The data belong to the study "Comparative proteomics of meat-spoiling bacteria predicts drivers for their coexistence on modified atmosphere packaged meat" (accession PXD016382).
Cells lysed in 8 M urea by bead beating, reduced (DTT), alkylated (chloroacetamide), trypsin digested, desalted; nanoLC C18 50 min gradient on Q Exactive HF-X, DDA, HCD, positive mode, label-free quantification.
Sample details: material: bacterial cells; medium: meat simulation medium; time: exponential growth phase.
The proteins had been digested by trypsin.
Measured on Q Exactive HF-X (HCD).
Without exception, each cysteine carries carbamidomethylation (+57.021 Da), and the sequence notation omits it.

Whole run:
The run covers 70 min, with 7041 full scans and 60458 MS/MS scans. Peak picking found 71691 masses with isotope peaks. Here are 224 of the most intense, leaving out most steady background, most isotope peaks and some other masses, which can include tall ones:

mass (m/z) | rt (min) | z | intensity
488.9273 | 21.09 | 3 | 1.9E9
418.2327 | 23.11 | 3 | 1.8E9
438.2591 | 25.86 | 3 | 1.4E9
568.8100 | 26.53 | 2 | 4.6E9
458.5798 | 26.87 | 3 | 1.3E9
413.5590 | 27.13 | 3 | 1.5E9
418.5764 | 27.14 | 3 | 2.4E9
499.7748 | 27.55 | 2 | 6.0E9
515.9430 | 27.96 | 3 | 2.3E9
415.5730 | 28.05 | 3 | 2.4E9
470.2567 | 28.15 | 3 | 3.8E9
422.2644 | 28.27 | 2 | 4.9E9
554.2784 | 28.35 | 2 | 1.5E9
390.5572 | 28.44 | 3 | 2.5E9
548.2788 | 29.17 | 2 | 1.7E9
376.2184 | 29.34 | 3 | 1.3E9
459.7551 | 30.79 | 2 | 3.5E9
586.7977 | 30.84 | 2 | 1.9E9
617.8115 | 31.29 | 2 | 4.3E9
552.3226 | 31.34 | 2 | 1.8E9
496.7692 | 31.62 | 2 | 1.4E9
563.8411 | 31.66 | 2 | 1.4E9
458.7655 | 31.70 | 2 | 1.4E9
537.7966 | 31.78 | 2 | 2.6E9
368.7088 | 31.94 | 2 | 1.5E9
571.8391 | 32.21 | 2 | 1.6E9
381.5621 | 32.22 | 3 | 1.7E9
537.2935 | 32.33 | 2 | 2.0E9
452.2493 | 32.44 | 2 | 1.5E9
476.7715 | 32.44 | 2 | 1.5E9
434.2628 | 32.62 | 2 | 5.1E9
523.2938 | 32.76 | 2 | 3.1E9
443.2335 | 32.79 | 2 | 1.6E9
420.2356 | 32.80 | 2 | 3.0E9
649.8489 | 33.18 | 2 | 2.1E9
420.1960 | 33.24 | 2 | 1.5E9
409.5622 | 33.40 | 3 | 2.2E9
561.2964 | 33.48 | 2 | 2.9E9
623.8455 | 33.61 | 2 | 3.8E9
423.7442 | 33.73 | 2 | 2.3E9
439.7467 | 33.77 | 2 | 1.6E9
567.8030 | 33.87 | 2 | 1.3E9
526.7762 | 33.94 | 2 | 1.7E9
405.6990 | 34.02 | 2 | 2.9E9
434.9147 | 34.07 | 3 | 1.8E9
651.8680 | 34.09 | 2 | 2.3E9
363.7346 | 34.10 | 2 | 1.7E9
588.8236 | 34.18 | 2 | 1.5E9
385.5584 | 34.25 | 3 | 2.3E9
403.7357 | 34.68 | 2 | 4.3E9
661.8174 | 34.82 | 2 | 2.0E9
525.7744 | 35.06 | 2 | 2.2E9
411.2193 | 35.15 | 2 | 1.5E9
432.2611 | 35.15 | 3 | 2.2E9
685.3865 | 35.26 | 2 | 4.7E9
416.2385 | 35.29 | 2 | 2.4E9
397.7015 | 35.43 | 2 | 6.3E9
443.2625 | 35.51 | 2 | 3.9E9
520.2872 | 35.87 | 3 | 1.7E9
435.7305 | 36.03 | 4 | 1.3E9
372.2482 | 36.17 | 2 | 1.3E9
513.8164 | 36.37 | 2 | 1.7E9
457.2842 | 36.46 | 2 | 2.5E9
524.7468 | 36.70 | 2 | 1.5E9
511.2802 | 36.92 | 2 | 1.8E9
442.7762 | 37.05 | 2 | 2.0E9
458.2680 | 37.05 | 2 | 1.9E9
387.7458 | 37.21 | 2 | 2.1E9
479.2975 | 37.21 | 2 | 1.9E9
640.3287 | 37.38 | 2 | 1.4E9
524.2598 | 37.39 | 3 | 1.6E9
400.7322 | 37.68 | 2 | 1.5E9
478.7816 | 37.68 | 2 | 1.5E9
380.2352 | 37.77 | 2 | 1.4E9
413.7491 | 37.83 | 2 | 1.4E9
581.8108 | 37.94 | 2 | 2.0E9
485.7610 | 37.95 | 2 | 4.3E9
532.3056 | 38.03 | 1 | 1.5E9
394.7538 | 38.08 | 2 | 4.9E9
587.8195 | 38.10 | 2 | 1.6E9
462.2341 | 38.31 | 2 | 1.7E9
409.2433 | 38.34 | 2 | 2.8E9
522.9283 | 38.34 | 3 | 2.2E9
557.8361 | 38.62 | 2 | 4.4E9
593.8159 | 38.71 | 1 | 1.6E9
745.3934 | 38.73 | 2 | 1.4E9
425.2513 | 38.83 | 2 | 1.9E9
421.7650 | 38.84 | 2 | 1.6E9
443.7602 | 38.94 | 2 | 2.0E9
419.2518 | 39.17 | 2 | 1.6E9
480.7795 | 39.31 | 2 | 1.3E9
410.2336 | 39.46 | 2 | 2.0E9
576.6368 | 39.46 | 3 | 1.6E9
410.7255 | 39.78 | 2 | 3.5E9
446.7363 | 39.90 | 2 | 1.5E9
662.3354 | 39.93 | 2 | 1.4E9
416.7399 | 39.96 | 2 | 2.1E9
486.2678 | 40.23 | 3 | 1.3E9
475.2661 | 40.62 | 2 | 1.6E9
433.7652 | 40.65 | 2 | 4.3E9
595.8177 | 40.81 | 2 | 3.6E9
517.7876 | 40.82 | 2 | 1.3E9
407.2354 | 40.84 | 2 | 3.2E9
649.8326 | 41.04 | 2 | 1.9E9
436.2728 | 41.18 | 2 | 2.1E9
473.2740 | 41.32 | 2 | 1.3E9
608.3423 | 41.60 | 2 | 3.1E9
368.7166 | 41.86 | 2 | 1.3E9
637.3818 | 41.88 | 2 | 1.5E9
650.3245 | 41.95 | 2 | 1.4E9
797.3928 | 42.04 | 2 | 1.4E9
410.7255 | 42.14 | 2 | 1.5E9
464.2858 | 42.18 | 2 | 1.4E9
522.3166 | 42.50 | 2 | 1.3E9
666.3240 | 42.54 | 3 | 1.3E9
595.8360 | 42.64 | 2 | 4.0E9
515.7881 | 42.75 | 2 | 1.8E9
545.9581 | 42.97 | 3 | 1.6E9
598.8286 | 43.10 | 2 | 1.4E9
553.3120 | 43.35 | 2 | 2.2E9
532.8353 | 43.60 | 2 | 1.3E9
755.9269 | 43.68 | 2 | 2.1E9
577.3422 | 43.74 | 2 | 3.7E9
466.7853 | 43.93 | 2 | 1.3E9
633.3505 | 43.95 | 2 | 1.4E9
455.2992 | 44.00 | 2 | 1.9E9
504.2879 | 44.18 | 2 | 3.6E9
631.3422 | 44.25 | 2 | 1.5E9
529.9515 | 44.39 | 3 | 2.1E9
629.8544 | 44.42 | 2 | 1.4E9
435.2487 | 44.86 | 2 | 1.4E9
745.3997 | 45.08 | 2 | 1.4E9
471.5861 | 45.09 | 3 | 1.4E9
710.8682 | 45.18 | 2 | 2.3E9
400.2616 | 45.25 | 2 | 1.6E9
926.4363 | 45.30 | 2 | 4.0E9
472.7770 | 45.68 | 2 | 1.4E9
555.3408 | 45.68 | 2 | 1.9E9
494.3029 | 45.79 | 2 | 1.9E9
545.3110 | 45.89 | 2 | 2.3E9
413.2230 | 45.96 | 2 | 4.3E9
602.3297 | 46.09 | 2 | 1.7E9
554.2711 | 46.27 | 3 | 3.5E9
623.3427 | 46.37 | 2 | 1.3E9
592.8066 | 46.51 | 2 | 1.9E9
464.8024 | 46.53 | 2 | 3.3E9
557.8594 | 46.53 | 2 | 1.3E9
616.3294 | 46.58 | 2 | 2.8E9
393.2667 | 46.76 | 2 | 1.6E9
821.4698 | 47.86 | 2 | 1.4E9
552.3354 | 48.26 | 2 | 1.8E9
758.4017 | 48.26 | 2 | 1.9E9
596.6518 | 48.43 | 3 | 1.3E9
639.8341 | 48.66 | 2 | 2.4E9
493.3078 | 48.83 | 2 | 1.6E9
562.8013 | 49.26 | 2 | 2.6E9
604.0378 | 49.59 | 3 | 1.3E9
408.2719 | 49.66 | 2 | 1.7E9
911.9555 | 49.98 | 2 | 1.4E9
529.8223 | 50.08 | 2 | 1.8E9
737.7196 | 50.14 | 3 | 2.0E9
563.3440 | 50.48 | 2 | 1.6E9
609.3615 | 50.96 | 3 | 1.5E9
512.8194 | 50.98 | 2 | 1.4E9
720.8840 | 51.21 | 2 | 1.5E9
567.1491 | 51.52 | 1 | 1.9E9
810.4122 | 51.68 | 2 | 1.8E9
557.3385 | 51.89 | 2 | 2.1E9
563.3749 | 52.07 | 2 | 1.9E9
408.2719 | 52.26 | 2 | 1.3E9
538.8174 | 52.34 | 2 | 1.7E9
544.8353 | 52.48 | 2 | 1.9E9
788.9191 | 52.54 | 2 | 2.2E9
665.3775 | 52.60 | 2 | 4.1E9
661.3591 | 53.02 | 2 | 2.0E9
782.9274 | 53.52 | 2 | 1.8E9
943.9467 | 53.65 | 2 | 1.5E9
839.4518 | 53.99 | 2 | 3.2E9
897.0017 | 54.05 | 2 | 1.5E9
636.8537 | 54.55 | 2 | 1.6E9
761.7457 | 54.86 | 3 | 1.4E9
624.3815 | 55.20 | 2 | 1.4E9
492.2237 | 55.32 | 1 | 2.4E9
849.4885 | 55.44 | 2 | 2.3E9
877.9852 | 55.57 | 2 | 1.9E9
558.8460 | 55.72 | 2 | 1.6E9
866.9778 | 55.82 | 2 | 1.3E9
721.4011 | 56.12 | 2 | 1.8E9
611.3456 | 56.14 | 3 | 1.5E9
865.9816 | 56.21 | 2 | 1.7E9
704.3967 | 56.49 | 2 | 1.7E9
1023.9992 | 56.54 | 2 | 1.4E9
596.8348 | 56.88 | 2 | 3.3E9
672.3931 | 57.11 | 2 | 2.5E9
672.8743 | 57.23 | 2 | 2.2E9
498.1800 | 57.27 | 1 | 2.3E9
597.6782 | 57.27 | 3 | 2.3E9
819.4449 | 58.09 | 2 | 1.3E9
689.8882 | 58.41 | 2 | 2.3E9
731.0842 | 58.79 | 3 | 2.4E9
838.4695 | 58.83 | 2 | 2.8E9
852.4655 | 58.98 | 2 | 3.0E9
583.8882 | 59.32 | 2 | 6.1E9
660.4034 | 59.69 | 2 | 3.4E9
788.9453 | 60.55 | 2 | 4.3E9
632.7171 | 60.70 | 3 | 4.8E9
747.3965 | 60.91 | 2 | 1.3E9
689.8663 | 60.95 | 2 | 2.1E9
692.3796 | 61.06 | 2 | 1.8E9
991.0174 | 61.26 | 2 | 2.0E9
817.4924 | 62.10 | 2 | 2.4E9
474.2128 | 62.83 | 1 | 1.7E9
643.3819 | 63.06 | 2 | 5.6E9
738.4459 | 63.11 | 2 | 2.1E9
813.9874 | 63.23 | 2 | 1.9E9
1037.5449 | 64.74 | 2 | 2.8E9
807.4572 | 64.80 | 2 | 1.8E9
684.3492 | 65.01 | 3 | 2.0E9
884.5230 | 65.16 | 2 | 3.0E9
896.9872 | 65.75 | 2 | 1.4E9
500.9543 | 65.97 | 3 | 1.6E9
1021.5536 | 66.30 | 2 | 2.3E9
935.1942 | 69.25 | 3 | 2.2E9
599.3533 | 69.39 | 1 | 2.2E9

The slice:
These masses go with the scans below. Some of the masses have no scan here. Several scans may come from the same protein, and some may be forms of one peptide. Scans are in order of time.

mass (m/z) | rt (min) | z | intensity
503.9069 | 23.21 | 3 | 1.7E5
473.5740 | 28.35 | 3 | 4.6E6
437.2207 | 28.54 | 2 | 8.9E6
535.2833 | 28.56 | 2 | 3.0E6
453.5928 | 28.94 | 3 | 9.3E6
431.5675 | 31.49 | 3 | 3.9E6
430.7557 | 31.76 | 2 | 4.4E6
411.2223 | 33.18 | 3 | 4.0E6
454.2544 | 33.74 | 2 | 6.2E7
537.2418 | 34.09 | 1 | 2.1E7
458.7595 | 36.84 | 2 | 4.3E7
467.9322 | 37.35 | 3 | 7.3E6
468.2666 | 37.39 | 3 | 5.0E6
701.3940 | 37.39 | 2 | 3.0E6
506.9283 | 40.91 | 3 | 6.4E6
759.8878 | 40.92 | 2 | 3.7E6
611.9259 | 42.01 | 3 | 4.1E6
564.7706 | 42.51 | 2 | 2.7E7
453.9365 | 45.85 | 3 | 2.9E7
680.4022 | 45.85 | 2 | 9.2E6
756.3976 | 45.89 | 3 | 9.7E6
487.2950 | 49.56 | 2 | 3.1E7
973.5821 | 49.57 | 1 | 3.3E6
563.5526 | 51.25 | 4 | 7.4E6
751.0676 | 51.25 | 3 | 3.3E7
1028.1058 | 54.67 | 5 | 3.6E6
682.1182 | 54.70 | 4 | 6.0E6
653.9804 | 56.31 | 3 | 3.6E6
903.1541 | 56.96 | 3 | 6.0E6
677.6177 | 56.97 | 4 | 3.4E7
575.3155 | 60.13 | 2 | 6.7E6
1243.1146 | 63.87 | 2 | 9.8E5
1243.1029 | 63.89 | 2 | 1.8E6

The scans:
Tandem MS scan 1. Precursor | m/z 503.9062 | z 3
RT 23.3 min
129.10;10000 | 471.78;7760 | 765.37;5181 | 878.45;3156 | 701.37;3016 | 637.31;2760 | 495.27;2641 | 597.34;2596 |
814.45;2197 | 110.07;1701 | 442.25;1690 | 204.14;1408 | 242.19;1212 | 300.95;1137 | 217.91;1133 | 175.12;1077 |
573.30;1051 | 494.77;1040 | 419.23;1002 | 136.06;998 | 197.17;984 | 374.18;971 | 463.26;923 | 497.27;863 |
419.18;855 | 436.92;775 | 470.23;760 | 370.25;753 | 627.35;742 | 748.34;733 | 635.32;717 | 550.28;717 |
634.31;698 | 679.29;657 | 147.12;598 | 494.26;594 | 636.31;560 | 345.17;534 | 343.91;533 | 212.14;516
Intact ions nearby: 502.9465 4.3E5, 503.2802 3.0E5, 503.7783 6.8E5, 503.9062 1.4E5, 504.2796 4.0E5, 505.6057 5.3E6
Annotated peaks: -
Best hit: none found

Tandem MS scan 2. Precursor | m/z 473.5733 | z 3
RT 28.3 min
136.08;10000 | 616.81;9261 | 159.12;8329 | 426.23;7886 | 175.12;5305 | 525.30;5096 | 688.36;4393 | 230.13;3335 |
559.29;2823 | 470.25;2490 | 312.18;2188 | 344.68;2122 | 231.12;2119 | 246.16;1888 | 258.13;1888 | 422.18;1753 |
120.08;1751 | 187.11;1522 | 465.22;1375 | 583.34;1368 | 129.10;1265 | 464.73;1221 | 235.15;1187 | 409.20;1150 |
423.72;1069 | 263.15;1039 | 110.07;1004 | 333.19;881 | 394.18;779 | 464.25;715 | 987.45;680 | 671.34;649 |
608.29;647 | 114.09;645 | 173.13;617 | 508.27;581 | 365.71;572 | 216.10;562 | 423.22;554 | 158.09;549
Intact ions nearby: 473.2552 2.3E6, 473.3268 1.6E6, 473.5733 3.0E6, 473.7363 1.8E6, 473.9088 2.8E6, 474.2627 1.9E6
Annotated peaks: y10++ = 616.81; a2 = 159.12; y1 = 175.12; y9++ = 559.29; y2 = 246.16; b2 = 187.11; y10-NH3++ = 608.29; y1-NH3 = 158.09
Best hit: SVDSIQREEEAR
Conf.: 90%

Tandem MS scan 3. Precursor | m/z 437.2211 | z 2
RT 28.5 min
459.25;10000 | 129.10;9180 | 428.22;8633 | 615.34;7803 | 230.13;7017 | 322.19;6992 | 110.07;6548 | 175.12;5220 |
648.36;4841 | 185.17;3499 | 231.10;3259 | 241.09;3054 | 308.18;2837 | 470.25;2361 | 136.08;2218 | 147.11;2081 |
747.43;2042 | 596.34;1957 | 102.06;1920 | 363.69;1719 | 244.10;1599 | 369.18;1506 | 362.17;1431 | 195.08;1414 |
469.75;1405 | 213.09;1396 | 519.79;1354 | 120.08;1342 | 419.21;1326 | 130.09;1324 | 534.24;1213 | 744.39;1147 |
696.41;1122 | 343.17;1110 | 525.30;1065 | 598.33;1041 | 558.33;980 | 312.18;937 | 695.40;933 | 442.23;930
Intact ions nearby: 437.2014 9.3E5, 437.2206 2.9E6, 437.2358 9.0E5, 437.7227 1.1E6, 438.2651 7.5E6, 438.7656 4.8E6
Annotated peaks: y3 = 459.25; precursor-H2O++ = 428.22; y5 = 615.34; y2 = 322.19; imm. H = 110.07; y1 = 175.12; a2 = 231.10; b2-H2O = 241.09; y5++ = 308.18; a1 = 102.06; y6-H2O++ = 363.69; imm. F = 120.08; b5-H2O = 534.24; y6 = 744.39; y4 = 558.33; y3-NH3 = 442.23
Best hit: EEGVHFR
Conf.: 99%

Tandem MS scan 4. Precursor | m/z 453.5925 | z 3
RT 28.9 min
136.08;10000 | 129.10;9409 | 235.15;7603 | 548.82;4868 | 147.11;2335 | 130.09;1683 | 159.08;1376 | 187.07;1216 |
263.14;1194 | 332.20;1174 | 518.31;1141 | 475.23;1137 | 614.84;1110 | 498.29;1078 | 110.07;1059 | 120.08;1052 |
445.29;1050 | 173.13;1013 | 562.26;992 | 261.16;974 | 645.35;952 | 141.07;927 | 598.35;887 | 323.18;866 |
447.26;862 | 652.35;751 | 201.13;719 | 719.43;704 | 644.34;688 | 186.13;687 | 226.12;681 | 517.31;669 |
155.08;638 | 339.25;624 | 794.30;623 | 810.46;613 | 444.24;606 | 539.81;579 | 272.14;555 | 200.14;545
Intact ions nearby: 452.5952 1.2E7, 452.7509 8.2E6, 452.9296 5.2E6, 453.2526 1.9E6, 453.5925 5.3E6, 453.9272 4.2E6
Annotated peaks: imm. Y = 136.08; y1-H2O = 129.10; a2 = 235.15; y10++ = 548.82; y1 = 147.11; y1-NH3 = 130.09; int. TG = 159.08; b2 = 263.14; y3 = 332.20; y9++ = 498.29; imm. H = 110.07; y4 = 445.29; int. VT-CO = 173.13; y2 = 261.16; int. TG-H2O = 141.07; y11++ = 598.35; int. VT = 201.13; int. GK = 186.13; y7 = 810.46; y10-H2O++ = 539.81
Best hit: YVTGKDHLLANK
Conf.: 99%

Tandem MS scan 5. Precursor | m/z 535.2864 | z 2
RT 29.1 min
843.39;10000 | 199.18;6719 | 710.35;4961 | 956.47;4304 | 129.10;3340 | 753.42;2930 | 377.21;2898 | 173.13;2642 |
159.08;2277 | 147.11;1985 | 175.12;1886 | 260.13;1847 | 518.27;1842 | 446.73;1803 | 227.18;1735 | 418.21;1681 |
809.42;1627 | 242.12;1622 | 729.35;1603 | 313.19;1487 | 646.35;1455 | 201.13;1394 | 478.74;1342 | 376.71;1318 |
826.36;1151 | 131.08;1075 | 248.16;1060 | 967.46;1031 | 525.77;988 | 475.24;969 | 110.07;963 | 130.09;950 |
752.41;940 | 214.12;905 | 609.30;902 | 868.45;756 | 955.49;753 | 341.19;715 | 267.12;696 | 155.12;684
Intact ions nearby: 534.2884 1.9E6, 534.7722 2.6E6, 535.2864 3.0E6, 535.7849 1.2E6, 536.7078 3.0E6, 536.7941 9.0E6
Annotated peaks: y7 = 843.39; a2 = 199.18; y8 = 956.47; y3 = 377.21; y1 = 175.12; b2 = 227.18; y8++ = 478.74; y7-NH3 = 826.36
Best hit: IISTDYTTR
Conf.: 45%
Runners-up: none of these - 55%

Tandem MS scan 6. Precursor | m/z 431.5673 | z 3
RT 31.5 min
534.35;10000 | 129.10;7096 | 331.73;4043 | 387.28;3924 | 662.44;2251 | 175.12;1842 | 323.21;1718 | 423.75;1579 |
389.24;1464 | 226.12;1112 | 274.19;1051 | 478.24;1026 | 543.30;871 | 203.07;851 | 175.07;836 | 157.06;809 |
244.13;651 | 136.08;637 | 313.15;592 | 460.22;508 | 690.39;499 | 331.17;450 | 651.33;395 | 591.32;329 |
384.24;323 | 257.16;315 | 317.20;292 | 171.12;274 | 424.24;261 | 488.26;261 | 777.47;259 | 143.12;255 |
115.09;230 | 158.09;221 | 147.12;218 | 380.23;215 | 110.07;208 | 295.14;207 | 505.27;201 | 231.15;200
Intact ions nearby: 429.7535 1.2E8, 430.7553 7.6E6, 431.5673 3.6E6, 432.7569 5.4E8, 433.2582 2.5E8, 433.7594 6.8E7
Annotated peaks: y5 = 543.30; imm. Y = 136.08; b5 = 651.33; b4 = 488.26; y1 = 147.12; imm. H = 110.07
Best hit: KMIDYVSTHAK
Conf.: 90%

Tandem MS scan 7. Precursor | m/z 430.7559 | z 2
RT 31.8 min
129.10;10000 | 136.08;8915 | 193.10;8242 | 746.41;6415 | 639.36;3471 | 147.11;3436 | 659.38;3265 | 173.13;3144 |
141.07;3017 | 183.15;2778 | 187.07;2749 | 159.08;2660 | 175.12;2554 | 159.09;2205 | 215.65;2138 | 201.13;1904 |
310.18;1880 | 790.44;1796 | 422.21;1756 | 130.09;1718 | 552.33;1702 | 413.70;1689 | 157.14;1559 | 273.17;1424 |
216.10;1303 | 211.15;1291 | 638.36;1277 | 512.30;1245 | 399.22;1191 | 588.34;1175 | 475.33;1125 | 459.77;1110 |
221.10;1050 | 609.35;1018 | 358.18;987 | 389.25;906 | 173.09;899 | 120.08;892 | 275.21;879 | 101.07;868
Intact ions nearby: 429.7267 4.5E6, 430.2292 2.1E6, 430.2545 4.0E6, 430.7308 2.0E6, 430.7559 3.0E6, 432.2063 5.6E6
Annotated peaks: y1-H2O = 129.10; y7 = 746.41; y1 = 147.11; y6 = 659.38; a2 = 173.13; b2 = 201.13; y1-NH3 = 130.09; y5 = 588.34; int. SAAQ = 358.18; y3 = 389.25; imm. Q = 101.07
Best hit: ISAAQIEK at M+1
Conf.: 99%

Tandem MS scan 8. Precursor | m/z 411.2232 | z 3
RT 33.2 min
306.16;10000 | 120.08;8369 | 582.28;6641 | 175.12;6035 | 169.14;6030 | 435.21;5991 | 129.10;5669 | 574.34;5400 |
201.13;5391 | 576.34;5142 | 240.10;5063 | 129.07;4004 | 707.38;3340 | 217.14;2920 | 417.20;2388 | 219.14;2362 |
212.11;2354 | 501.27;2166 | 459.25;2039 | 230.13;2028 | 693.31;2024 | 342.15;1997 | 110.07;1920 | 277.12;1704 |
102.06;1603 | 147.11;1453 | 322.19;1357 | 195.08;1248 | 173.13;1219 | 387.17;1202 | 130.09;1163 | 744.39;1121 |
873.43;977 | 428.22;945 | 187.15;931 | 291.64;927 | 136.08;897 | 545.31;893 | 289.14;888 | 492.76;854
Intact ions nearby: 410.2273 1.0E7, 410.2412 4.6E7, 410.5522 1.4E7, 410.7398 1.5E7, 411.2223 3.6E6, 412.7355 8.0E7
Annotated peaks: imm. F = 120.08; y1 = 175.12; a2 = 201.13; y8++ = 501.27; y3 = 459.25; y3++ = 230.13; imm. H = 110.07; imm. E = 102.06; y2 = 322.19; y6 = 744.39; y7 = 873.43; y7-H2O++ = 428.22; y8-NH3++ = 492.76
Best hit: DIKEEGVHFR at M+2
Conf.: 99%

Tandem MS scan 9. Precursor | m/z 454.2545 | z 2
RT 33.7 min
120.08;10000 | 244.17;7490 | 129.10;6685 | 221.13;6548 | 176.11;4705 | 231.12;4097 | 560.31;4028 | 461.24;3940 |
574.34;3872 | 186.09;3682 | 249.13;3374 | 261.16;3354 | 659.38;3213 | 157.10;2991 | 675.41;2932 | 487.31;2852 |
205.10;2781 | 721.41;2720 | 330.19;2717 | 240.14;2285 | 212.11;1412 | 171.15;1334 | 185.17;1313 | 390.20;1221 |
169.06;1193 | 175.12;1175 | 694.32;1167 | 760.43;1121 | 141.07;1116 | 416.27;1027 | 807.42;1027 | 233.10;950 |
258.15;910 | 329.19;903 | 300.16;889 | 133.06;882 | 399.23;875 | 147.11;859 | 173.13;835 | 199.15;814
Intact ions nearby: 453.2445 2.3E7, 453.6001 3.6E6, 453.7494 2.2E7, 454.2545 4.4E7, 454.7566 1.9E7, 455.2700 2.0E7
Annotated peaks: imm. F = 120.08; a2 = 221.13; b2-H2O = 231.12; y5 = 560.31; y4 = 461.24; b2 = 249.13; y2 = 261.16; y6 = 659.38; b3-H2O = 330.19; int. EK-H2O = 240.14; int. VV-CO = 171.15; y3 = 390.20; y7 = 760.43; int. EK = 258.15; int. AEK = 329.19; int. VAE = 300.16; y1 = 133.06; int. VVAE = 399.23; int. VV = 199.15
Best hit: FTVVAEKN
Conf.: 99%

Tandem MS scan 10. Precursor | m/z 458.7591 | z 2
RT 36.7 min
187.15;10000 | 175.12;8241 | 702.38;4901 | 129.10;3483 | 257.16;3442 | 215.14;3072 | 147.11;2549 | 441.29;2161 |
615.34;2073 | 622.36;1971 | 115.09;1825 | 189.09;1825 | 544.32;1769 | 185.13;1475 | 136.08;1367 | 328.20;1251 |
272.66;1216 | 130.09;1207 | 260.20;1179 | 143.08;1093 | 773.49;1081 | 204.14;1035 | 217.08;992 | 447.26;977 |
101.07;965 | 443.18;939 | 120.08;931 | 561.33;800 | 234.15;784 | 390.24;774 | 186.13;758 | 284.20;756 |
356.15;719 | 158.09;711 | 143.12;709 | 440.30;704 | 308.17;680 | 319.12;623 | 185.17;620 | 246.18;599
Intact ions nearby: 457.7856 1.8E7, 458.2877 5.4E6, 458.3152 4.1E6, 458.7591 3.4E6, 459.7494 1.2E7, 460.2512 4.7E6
Annotated peaks: a2 = 187.15; y6 = 702.38; y1-H2O = 129.10; b2 = 215.14; y1 = 147.11; y5 = 615.34; y1-NH3 = 130.09; y2 = 260.20; int. SPEE = 443.18; int. PEE = 356.15; y5++ = 308.17
Best hit: TLSPEELK
Conf.: 99%

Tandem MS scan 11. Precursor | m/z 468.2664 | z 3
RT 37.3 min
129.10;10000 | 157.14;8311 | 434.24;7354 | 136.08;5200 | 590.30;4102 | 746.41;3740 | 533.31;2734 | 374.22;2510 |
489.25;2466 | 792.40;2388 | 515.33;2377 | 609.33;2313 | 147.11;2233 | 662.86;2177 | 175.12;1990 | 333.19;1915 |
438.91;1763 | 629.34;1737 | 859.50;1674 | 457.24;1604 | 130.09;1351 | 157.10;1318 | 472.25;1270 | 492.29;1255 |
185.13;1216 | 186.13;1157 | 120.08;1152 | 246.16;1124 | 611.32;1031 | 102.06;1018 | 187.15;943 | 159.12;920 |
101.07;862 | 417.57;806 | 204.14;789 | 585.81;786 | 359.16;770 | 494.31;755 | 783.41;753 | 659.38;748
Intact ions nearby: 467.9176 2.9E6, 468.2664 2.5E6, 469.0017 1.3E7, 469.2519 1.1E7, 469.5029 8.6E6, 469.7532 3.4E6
Annotated peaks: y1-H2O = 129.10; a2 = 157.14; b9-H2O++ = 434.24; y7 = 746.41; y11++ = 609.33; y1 = 147.11; y8 = 859.50; y1-NH3 = 130.09; int. IDDK = 472.25; b2 = 185.13; imm. E = 102.06; imm. Q = 101.07; int. DDK = 359.16; y9++ = 494.31; y6 = 659.38
Best hit: AIDDKISAAQIEK at M+1
Conf.: 99%

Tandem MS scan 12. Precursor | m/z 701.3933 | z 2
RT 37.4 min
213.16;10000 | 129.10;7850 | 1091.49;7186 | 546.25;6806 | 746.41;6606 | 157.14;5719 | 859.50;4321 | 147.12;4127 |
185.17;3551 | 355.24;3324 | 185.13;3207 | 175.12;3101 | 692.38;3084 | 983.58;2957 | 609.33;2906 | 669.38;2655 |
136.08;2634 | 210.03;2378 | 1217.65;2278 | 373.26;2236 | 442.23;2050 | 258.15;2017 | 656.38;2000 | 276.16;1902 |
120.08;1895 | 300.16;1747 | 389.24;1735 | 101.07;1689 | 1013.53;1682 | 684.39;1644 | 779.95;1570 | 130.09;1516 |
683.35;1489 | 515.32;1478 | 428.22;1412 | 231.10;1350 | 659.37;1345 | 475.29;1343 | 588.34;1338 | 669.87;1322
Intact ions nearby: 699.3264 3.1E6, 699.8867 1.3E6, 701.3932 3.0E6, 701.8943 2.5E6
Annotated peaks: y1-H2O = 129.10; y7 = 746.41; a2 = 157.14; y8 = 859.50; y1 = 147.12; b2 = 185.13; precursor-H2O++ = 692.38; y11++ = 609.33; y11 = 1217.65; y2-H2O = 258.15; b6 = 656.38; y2 = 276.16; b3 = 300.16; y3 = 389.24; imm. Q = 101.07; b10 = 1013.53; y1-NH3 = 130.09; y6 = 659.37; y5 = 588.34
Best hit: AIDDKISAAQIEK
Conf.: 99%

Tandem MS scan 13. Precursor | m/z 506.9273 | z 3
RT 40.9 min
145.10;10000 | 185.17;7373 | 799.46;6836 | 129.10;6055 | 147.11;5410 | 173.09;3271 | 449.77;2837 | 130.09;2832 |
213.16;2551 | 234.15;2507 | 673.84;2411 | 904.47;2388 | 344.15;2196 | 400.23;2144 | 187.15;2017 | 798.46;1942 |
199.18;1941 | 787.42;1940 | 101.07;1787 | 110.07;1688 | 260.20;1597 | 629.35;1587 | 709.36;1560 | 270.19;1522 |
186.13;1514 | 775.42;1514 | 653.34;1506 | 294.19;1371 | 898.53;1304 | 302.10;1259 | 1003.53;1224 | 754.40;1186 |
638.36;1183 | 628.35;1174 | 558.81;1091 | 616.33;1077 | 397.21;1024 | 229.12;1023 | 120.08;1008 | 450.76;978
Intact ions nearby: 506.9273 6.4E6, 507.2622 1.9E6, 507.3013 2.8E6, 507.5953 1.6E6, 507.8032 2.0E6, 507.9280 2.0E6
Annotated peaks: a2 = 145.10; y1-H2O = 129.10; y1 = 147.11; b2 = 173.09; y1-NH3 = 130.09; y2 = 234.15; y11++ = 673.84; y7 = 904.47; int. DDL = 344.15; imm. Q = 101.07; imm. H = 110.07; y12++ = 709.36; y6 = 775.42; int. ADD = 302.10; y8 = 1003.53; y5 = 638.36; y9++ = 558.81; y10++ = 616.33
Best hit: TADDLVEHYQLSK
Conf.: 99%

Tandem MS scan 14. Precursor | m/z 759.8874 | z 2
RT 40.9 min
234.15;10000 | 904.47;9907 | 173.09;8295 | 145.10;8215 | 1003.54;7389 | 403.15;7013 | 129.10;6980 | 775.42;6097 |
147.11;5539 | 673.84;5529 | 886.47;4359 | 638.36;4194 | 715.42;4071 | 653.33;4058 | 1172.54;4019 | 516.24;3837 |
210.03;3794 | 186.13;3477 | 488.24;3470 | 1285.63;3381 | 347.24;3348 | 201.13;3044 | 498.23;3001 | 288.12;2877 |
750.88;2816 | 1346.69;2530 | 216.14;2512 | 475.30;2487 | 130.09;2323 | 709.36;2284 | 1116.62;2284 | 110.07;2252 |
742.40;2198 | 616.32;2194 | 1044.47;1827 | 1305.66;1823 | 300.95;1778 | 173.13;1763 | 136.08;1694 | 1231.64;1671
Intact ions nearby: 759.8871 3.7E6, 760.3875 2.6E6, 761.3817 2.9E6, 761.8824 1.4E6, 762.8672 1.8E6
Same neutral mass as scan 13, in a different charge state and at about the same time. The peaks in common include scan 13's y2, y5, y6, y7, y8, y10++, y11++ and y12++.
Annotated peaks: y2 = 234.15; y7 = 904.47; b2 = 173.09; a2 = 145.10; y8 = 1003.54; b4 = 403.15; y1-H2O = 129.10; y6 = 775.42; y1 = 147.11; y11++ = 673.84; y5 = 638.36; b10 = 1172.54; b5 = 516.24; a5 = 488.24; b11 = 1285.63; y3 = 347.24; int. LS = 201.13; b5-H2O = 498.23; b3 = 288.12; precursor-H2O++ = 750.88; y11 = 1346.69; y2-H2O = 216.14; y4 = 475.30; y1-NH3 = 130.09; y12++ = 709.36; y9 = 1116.62; imm. H = 110.07; y10++ = 616.32; b9 = 1044.47; int. LS-CO = 173.13; imm. Y = 136.08
Best hit: TADDLVEHYQLSK
Conf.: 99%

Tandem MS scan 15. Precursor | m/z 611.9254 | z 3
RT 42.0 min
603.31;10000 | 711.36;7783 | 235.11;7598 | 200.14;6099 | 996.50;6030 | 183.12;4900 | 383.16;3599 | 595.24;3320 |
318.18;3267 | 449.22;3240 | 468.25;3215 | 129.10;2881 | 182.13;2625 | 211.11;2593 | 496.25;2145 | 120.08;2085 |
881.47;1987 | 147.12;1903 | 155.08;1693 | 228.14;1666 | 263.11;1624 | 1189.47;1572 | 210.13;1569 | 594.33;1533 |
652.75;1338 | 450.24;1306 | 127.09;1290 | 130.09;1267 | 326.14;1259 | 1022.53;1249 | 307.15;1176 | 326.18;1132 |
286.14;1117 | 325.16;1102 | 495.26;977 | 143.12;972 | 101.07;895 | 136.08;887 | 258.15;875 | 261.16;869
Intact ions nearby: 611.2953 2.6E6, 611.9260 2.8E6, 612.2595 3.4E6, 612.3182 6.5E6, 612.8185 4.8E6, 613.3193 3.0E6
Annotated peaks: a2 = 235.11; y9++ = 595.24; y1-H2O = 129.10; imm. F = 120.08; y1 = 147.12; b2 = 263.11; y9 = 1189.47; y10++ = 652.75; y1-NH3 = 130.09; y2 = 307.15; int. PLD = 326.18
Best hit: DFGPLDPNCDCHVCK
Conf.: 90%

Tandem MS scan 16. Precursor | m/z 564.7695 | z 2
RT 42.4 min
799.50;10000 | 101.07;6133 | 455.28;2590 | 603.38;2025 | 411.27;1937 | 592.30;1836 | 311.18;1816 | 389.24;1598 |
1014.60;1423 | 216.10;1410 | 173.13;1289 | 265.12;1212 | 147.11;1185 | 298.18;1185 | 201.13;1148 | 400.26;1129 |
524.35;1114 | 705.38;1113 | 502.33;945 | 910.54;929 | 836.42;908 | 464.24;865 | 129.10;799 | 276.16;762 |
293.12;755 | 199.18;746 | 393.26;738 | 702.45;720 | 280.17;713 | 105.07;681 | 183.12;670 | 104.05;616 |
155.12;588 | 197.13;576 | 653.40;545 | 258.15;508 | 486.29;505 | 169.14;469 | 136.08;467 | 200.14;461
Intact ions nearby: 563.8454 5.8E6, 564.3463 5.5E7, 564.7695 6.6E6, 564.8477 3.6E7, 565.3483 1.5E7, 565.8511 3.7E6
Annotated peaks: imm. Q = 101.07; y5 = 592.30; a2 = 265.12; y6 = 705.38; y7 = 836.42; y4 = 464.24; b2 = 293.12; imm. M = 104.05; imm. Y = 136.08
Best hit: EYMIQSMAR
Conf.: 90%

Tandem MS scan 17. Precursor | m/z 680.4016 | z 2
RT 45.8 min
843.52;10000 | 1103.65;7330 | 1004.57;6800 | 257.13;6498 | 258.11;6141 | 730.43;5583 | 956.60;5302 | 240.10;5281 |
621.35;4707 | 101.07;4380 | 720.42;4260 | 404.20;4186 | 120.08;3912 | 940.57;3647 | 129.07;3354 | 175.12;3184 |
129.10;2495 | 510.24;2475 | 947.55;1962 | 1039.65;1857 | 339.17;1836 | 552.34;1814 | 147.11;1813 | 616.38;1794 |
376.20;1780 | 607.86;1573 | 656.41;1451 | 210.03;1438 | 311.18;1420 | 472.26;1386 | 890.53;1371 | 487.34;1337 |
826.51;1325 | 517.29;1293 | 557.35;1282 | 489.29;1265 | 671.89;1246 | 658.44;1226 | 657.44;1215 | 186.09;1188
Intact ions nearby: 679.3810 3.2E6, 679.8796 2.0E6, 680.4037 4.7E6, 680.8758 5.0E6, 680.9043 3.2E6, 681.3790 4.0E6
Annotated peaks: y7 = 843.52; b3 = 257.13; y6 = 730.43; y8 = 956.60; b3-NH3 = 240.10; a2 = 101.07; b4 = 404.20; imm. F = 120.08; b2 = 129.07; y1 = 175.12; y9++ = 552.34; y5 = 616.38; a4 = 376.20; y10-NH3++ = 607.86; y4 = 487.34; b5 = 517.29; a5 = 489.29; precursor-NH3++ = 671.89; int. GQ = 186.09
Best hit: AGQFILNEALKR
Conf.: 99%
Looks chimeric with: EQVGGGLVTVM[Oxidation]VR (2+), giving b2 = 258.11; y5 = 621.35; y6 = 720.42; y8 = 890.53; y9 = 947.55; y10 = 1004.57

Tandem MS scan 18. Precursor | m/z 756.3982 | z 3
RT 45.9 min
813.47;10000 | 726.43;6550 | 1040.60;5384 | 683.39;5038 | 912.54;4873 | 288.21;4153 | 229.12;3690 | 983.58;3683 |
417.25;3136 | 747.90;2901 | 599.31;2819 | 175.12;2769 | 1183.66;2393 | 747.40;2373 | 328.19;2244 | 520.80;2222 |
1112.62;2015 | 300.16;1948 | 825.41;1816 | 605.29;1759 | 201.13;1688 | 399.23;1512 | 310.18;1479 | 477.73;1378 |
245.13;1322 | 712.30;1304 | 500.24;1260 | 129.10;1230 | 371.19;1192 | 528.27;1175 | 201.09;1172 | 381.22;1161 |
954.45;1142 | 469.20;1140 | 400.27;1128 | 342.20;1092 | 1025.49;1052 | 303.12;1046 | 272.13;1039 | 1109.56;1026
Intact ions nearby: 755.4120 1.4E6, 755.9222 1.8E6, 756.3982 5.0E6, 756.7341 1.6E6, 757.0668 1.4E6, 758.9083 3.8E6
Annotated peaks: y9 = 1040.60; y6 = 683.39; y1 = 175.12; y9++ = 520.80; int. TTP = 300.16; b7 = 825.41; b11-H2O++ = 605.29; b8++ = 477.73; b8 = 954.45; y3 = 400.27; y6++ = 342.20; b9 = 1025.49
Best hit: HLM[Oxidation]NEALEATTPFLPADKPR
Conf.: 90%
Looks chimeric with: EVVAEAVSPAAAAAVR (2+), giving b2 = 229.12; b3 = 328.19; b4 = 399.23; b5 = 528.27; b6 = 599.31; y8 = 726.43; y9 = 813.47; y10 = 912.54; y11 = 983.58; y12 = 1112.62; y13 = 1183.66

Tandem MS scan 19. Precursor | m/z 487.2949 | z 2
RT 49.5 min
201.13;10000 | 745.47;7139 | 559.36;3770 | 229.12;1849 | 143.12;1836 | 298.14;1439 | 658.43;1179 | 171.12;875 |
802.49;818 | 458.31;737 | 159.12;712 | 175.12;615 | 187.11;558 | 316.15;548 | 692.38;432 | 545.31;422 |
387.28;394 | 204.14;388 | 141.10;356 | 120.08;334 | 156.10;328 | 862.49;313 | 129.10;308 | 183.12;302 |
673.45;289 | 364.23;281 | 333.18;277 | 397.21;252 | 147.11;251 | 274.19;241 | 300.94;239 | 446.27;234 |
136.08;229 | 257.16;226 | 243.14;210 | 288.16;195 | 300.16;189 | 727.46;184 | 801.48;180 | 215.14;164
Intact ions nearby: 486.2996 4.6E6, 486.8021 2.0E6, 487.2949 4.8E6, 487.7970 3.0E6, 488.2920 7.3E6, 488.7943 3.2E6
Annotated peaks: a2 = 201.13; y7 = 745.47; y5 = 559.36; b2 = 229.12; b3-H2O = 298.14; y6 = 658.43; y4 = 458.31; int. SV-CO = 159.12; y1 = 175.12; int. SV = 187.11; b3 = 316.15; y3 = 387.28; y7-H2O++ = 364.23; b4-H2O = 397.21; y2 = 274.19; y2-NH3 = 257.16; a3 = 288.16; y7-H2O = 727.46
Best hit: DISVTAIVR
Conf.: 99%
Looks chimeric with: AVELLLEGK (2+), giving y1 = 147.11; b2 = 171.12; y2 = 204.14; b3 = 300.16; y3 = 333.18; y4 = 446.27; y7 = 801.48

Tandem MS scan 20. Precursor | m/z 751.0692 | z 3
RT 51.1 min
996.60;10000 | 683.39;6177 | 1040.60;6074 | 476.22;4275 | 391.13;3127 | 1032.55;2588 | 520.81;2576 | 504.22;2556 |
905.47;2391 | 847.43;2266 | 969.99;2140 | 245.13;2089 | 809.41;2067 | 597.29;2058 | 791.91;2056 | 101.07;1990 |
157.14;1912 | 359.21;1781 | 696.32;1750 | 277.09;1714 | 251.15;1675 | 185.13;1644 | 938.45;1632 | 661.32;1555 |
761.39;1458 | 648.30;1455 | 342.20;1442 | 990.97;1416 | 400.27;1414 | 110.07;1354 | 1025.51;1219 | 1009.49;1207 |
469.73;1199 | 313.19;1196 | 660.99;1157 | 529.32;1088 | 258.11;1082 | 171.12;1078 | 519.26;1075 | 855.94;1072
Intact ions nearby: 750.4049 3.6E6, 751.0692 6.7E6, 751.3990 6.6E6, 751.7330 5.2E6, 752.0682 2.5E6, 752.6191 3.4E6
Relative to scan 18, this peptide measures about 15.99 Da lighter. Shared peaks include scan 18's y3, y6, y6++, y9 and y9++. Moved by the same mass, divided by the ion's charge: scan 18's b7 to 809.41, b8 to 938.45, b8++ to 469.73, b9 to 1009.49.
Annotated peaks: y6 = 683.39; y9 = 1040.60; y9++ = 520.81; b7 = 809.41; b11-H2O++ = 597.29; b6 = 696.32; b2 = 251.15; b8 = 938.45; y6++ = 342.20; y3 = 400.27; imm. H = 110.07; b9 = 1009.49; b8++ = 469.73
Best hit: HLMNEALEATTPFLPADKPR
Conf.: 90%
Looks chimeric with: LAQEVQGNEHISALIESEQR (3+), giving b2 = 185.13; b3 = 313.19; y4 = 519.26; y5 = 648.30; y6 = 761.39; y9 = 1032.55

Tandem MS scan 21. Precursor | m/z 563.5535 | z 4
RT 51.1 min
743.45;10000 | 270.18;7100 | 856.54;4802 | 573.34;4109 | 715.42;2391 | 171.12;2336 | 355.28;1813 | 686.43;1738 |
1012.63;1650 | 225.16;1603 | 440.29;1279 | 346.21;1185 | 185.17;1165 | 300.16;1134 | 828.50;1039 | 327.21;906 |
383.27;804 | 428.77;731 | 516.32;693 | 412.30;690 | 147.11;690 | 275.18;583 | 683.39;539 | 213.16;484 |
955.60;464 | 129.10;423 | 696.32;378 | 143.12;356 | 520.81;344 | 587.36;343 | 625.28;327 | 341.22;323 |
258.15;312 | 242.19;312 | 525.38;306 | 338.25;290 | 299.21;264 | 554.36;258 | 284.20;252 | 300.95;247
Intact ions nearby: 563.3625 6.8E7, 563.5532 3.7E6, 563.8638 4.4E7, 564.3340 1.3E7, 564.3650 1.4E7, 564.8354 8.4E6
The same neutral mass as scan 20, at another charge and at about the same time. The peaks in common include scan 20's b6, y6 and y9++.
Annotated peaks: y6 = 683.39; b6 = 696.32; y9++ = 520.81; b5 = 625.28; y4++ = 258.15
Best hit: HLMNEALEATTPFLPADKPR
Conf.: 60%
Runners-up: none of these - 40%
Looks chimeric with: IGVIGLGGIAQK (2+), giving y1 = 147.11; b2 = 171.12; b3 = 270.18; y2 = 275.18; y3 = 346.21; b4 = 383.27; b5 = 440.29; y5 = 516.32; y6 = 573.34; y7 = 686.43; y8 = 743.45; y9 = 856.54; y10 = 955.60; y11 = 1012.63

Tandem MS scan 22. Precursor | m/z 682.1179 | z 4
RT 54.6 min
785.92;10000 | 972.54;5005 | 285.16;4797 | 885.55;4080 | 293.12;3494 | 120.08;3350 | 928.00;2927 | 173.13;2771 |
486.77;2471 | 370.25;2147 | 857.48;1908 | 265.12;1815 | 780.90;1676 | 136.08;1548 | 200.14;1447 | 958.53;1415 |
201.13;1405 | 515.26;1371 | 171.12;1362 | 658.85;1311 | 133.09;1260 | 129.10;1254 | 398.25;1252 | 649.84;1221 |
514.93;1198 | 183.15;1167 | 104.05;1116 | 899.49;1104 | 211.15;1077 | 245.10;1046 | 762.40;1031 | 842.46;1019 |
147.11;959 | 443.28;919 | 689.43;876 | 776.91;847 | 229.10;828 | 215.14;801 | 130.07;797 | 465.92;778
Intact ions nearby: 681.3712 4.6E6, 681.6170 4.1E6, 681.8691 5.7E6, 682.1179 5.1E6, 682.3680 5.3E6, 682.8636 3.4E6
Annotated peaks: y9 = 885.55; imm. F = 120.08; b15++ = 780.90; y4-NH3++ = 201.13; b13++ = 658.85; y1-H2O = 129.10; b13-H2O++ = 649.84; imm. M = 104.05; y1 = 147.11; y9++ = 443.28; y7 = 689.43
Best hit: AGIIHTPHGSFPTPM[Oxidation]FMPVGTLATVK at M+2
Conf.: 55%
Runners-up: none of these - 45%

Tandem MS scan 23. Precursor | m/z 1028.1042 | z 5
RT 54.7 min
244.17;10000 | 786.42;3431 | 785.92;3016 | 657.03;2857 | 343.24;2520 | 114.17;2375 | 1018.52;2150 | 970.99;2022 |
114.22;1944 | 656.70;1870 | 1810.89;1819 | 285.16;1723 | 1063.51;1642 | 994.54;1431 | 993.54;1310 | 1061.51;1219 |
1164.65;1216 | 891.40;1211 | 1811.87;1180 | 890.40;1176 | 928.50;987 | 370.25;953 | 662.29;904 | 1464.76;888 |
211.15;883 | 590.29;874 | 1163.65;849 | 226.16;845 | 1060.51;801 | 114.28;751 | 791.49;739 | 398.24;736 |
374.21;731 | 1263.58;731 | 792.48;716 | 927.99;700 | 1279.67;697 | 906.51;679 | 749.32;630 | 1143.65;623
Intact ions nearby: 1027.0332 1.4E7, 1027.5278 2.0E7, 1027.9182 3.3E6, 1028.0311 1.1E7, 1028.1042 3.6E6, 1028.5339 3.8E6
Annotated peaks: -
Best hit: unassigned

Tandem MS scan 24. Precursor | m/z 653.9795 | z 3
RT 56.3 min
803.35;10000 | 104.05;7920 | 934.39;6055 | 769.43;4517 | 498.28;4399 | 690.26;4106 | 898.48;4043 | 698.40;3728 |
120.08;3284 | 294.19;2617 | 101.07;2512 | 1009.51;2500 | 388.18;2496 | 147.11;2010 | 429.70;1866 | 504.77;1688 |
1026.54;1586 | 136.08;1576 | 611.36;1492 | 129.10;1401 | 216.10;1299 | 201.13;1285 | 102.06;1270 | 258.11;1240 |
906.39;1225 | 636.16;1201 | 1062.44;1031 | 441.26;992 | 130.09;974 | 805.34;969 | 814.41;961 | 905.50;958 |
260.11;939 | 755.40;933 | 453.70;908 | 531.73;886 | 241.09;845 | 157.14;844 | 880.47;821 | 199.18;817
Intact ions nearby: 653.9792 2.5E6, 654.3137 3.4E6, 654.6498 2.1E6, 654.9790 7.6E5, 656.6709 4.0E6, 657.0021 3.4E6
Annotated peaks: b7 = 803.35; imm. M = 104.05; b8 = 934.39; y7 = 769.43; y4 = 498.28; b6 = 690.26; y8 = 898.48; y6 = 698.40; imm. F = 120.08; y2 = 294.19; imm. Q = 101.07; y9-NH3 = 1009.51; y1 = 147.11; y9-H2O++ = 504.77; y9 = 1026.54; y5 = 611.36; y1-H2O = 129.10; int. SI = 201.13; imm. E = 102.06; int. QE = 258.11; b9 = 1062.44; y3 = 441.26; y1-NH3 = 130.09; int. MQ = 260.11; b9++ = 531.73; y8-H2O = 880.47
Best hit: MGDRDDLMQEASIGFFK
Conf.: 99%

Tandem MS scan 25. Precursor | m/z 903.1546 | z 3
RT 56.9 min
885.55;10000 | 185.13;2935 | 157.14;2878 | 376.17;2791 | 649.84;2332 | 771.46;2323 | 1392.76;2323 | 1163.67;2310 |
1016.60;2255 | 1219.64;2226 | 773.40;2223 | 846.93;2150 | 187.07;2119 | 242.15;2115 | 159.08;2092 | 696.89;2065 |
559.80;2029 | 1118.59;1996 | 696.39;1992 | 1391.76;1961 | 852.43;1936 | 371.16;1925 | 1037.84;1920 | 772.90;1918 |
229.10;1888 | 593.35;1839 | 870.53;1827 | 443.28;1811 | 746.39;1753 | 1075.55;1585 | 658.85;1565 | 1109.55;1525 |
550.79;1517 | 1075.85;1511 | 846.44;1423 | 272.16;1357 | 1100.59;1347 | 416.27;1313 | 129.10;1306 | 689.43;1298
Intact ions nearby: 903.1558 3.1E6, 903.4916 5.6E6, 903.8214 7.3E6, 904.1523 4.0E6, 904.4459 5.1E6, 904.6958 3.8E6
Annotated peaks: y9 = 885.55; int. LA = 185.13; int. LA-CO = 157.14; int. PMF = 376.17; b13-H2O++ = 649.84; y13 isotope = 1392.76; y11 = 1163.67; y10 = 1016.60; b15++ isotope = 773.40; b16++ isotope = 846.93; b3 = 242.15; int. GT = 159.08; y13++ isotope = 696.89; b11++ = 559.80; b11 = 1118.59; y13++ = 696.39; y13 = 1391.76; b15++ = 772.90; int. PM = 229.10; b6 = 593.35; y9++ = 443.28; b13++ = 658.85; b11-H2O++ = 550.79; b16++ = 846.44; int. GTL = 272.16; b11-H2O = 1100.59; y1-H2O = 129.10; y7 = 689.43
Best hit: AGIIHTPHGSFPTPMFMPVGTLATVK
Conf.: 90%

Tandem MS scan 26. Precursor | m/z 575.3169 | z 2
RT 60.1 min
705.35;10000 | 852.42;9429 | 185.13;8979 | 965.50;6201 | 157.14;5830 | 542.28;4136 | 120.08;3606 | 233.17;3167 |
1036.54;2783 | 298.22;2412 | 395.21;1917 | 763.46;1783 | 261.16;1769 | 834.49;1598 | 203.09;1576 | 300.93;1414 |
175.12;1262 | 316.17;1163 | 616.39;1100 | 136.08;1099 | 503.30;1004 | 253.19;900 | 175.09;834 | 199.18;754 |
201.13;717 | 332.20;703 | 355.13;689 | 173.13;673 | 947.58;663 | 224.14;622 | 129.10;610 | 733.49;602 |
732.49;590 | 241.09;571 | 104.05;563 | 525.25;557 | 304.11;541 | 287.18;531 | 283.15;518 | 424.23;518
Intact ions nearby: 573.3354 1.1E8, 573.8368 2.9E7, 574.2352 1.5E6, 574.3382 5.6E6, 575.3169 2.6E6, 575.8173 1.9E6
Annotated peaks: y5 = 705.35; y6 = 852.42; b2 = 185.13; y7 = 965.50; a2 = 157.14; y4 = 542.28; imm. F = 120.08; int. LF-CO = 233.17; y8 = 1036.54; b3 = 298.22; y3 = 395.21; int. LF = 261.16; y1 = 175.12; imm. Y = 136.08; int. ALF = 332.20; y4-NH3 = 525.25; int. LFY = 424.23
Best hit: LALFYFGYR
Conf.: 99%

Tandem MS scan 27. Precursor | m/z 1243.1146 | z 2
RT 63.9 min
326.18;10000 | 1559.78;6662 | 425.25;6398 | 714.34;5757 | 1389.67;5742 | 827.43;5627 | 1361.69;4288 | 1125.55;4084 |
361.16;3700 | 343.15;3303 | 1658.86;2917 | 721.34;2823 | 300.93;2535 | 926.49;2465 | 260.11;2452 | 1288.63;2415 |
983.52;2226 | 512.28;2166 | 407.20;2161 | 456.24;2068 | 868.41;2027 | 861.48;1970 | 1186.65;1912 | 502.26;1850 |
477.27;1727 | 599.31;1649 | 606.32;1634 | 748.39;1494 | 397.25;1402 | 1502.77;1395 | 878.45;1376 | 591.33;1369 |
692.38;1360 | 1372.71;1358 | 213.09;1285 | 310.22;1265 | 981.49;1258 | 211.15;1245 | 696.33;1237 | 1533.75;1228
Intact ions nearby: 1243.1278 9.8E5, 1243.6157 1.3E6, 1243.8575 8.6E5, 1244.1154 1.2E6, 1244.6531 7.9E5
Annotated peaks: y12 = 1361.69; b3 = 361.16; b3-H2O = 343.15; b2 = 260.11; y3 = 407.20; b4-H2O = 456.24; y7 = 878.45; y5 = 591.33; y6 = 692.38; y14 = 1533.75
Best hit: MQTIFTETGDPTGEVWTAIMEK
Conf.: 90%

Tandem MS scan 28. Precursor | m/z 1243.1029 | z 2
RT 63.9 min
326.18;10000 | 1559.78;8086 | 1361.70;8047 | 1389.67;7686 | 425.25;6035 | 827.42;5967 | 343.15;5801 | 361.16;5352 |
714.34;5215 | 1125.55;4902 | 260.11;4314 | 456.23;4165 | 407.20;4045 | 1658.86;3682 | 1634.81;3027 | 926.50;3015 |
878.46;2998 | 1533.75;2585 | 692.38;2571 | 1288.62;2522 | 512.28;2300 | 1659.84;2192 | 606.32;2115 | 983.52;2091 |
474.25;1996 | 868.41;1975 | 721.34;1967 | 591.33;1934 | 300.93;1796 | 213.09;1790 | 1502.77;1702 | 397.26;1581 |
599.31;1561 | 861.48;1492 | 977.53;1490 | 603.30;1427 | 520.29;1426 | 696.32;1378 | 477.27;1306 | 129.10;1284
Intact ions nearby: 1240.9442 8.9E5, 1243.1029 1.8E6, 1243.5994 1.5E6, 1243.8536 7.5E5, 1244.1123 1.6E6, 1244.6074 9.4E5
The same precursor as scan 27 and at about the same time. The peaks in common include scan 27's b2, b3, y3, y5, y6, y7, y12 and y14.
Annotated peaks: y12 = 1361.70; b3-H2O = 343.15; b3 = 361.16; b2 = 260.11; b4-H2O = 456.23; y3 = 407.20; y15 = 1634.81; y7 = 878.46; y14 = 1533.75; y6 = 692.38; b4 = 474.25; y5 = 591.33; y8 = 977.53; b5-H2O = 603.30; y4 = 520.29; y1-H2O = 129.10
Best hit: MQTIFTETGDPTGEVWTAIMEK
Conf.: 90%

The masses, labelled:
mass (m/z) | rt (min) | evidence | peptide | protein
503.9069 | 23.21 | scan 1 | unlabelled | -
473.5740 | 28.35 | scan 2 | SVDSIQREEEAR | RNA polymerase sigma factor SigS (A0A291KGJ0)
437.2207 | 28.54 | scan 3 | EEGVHFR | tgt
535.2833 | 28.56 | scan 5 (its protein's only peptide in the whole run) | IISTDYTTR (only a guess) | uvrC, if the peptide is right (rests on one peptide)
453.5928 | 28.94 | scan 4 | YVTGKDHLLANK | NAD(P)-dependent oxidoreductase (A0A1D2LC33)
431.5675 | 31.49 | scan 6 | KMIDYVSTHAK | NLPA lipoprotein (A0A1D2L278)
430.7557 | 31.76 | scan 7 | ISAAQIEK at M+1 | Putative HTH-type transcriptional regulator, MarR family (A0A2X0Q366)
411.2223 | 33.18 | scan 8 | DIKEEGVHFR at M+2 | tgt
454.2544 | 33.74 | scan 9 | FTVVAEKN | NAD(P)-dependent oxidoreductase (A0A1D2LC33)
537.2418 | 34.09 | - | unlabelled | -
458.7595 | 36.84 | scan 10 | TLSPEELK | tgt
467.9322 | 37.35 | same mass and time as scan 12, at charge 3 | AIDDKISAAQIEK | Putative HTH-type transcriptional regulator, MarR family (A0A2X0Q366)
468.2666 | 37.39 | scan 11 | AIDDKISAAQIEK at M+1 | Putative HTH-type transcriptional regulator, MarR family (A0A2X0Q366)
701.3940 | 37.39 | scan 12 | AIDDKISAAQIEK | Putative HTH-type transcriptional regulator, MarR family (A0A2X0Q366)
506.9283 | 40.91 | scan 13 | TADDLVEHYQLSK | Putative HTH-type transcriptional regulator, MarR family (A0A2X0Q366)
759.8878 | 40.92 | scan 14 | TADDLVEHYQLSK | Putative HTH-type transcriptional regulator, MarR family (A0A2X0Q366)
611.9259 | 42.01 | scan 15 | DFGPLDPNCDCHVCK | tgt
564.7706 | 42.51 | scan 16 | EYMIQSMAR | tgt
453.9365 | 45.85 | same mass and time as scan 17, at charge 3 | AGQFILNEALKR | NAD(P)-dependent oxidoreductase (A0A1D2LC33)
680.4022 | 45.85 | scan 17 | AGQFILNEALKR | NAD(P)-dependent oxidoreductase (A0A1D2LC33)
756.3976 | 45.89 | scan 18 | HLM[Oxidation]NEALEATTPFLPADKPR | tgt
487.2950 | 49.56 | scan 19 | DISVTAIVR | NAD(P)-dependent oxidoreductase (A0A1D2LC33)
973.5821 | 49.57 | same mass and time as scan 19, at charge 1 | DISVTAIVR | NAD(P)-dependent oxidoreductase (A0A1D2LC33)
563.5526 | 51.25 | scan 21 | HLMNEALEATTPFLPADKPR (uncertain) | tgt, if the peptide is right
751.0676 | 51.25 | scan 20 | HLMNEALEATTPFLPADKPR | tgt
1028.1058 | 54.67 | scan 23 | unlabelled | -
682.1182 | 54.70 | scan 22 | AGIIHTPHGSFPTPM[Oxidation]FMPVGTLATVK at M+2 (uncertain) | tgt, if the peptide is right
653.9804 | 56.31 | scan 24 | MGDRDDLMQEASIGFFK | RNA polymerase sigma factor SigS (A0A291KGJ0)
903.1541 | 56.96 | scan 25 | AGIIHTPHGSFPTPMFMPVGTLATVK | tgt
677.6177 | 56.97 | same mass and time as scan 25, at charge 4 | AGIIHTPHGSFPTPMFMPVGTLATVK | tgt
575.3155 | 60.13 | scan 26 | LALFYFGYR | Putative HTH-type transcriptional regulator, MarR family (A0A2X0Q366)
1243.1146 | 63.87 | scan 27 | MQTIFTETGDPTGEVWTAIMEK | Putative HTH-type transcriptional regulator, MarR family (A0A2X0Q366)
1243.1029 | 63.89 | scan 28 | MQTIFTETGDPTGEVWTAIMEK | Putative HTH-type transcriptional regulator, MarR family (A0A2X0Q366)

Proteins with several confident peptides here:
- Scans 2 and 24: 2 peptides of RNA polymerase sigma factor SigS (CNY62_06385, A0A291KGJ0). These scans cover residues 4-15 and 50-66 of its 205 residues.
- Scans 3, 8, 10, 15, 16, 18, 20 and 25: 7 peptides of Queuine tRNA-ribosyltransferase (tgt, A0A1D2LQ71). These scans cover residues 20-53, 109-118, 159-167, 227-246 and 299-313 of its 380 residues. Scans 21 and 22 may belong here too.
- Scans 4, 9, 17 and 19: 4 peptides of NAD(P)-dependent oxidoreductase (BTBSAS_10138, A0A1D2LC33). These scans cover residues 12-32, 163-174 and 203-210 of its 210 residues.
- Scans 7, 11, 12, 13, 14, 26, 27 and 28: 5 peptides of Putative HTH-type transcriptional regulator, MarR family (BTBSAS_50124, A0A2X0Q366). These scans cover residues 15-23, 28-40 and 106-140 of its 154 residues.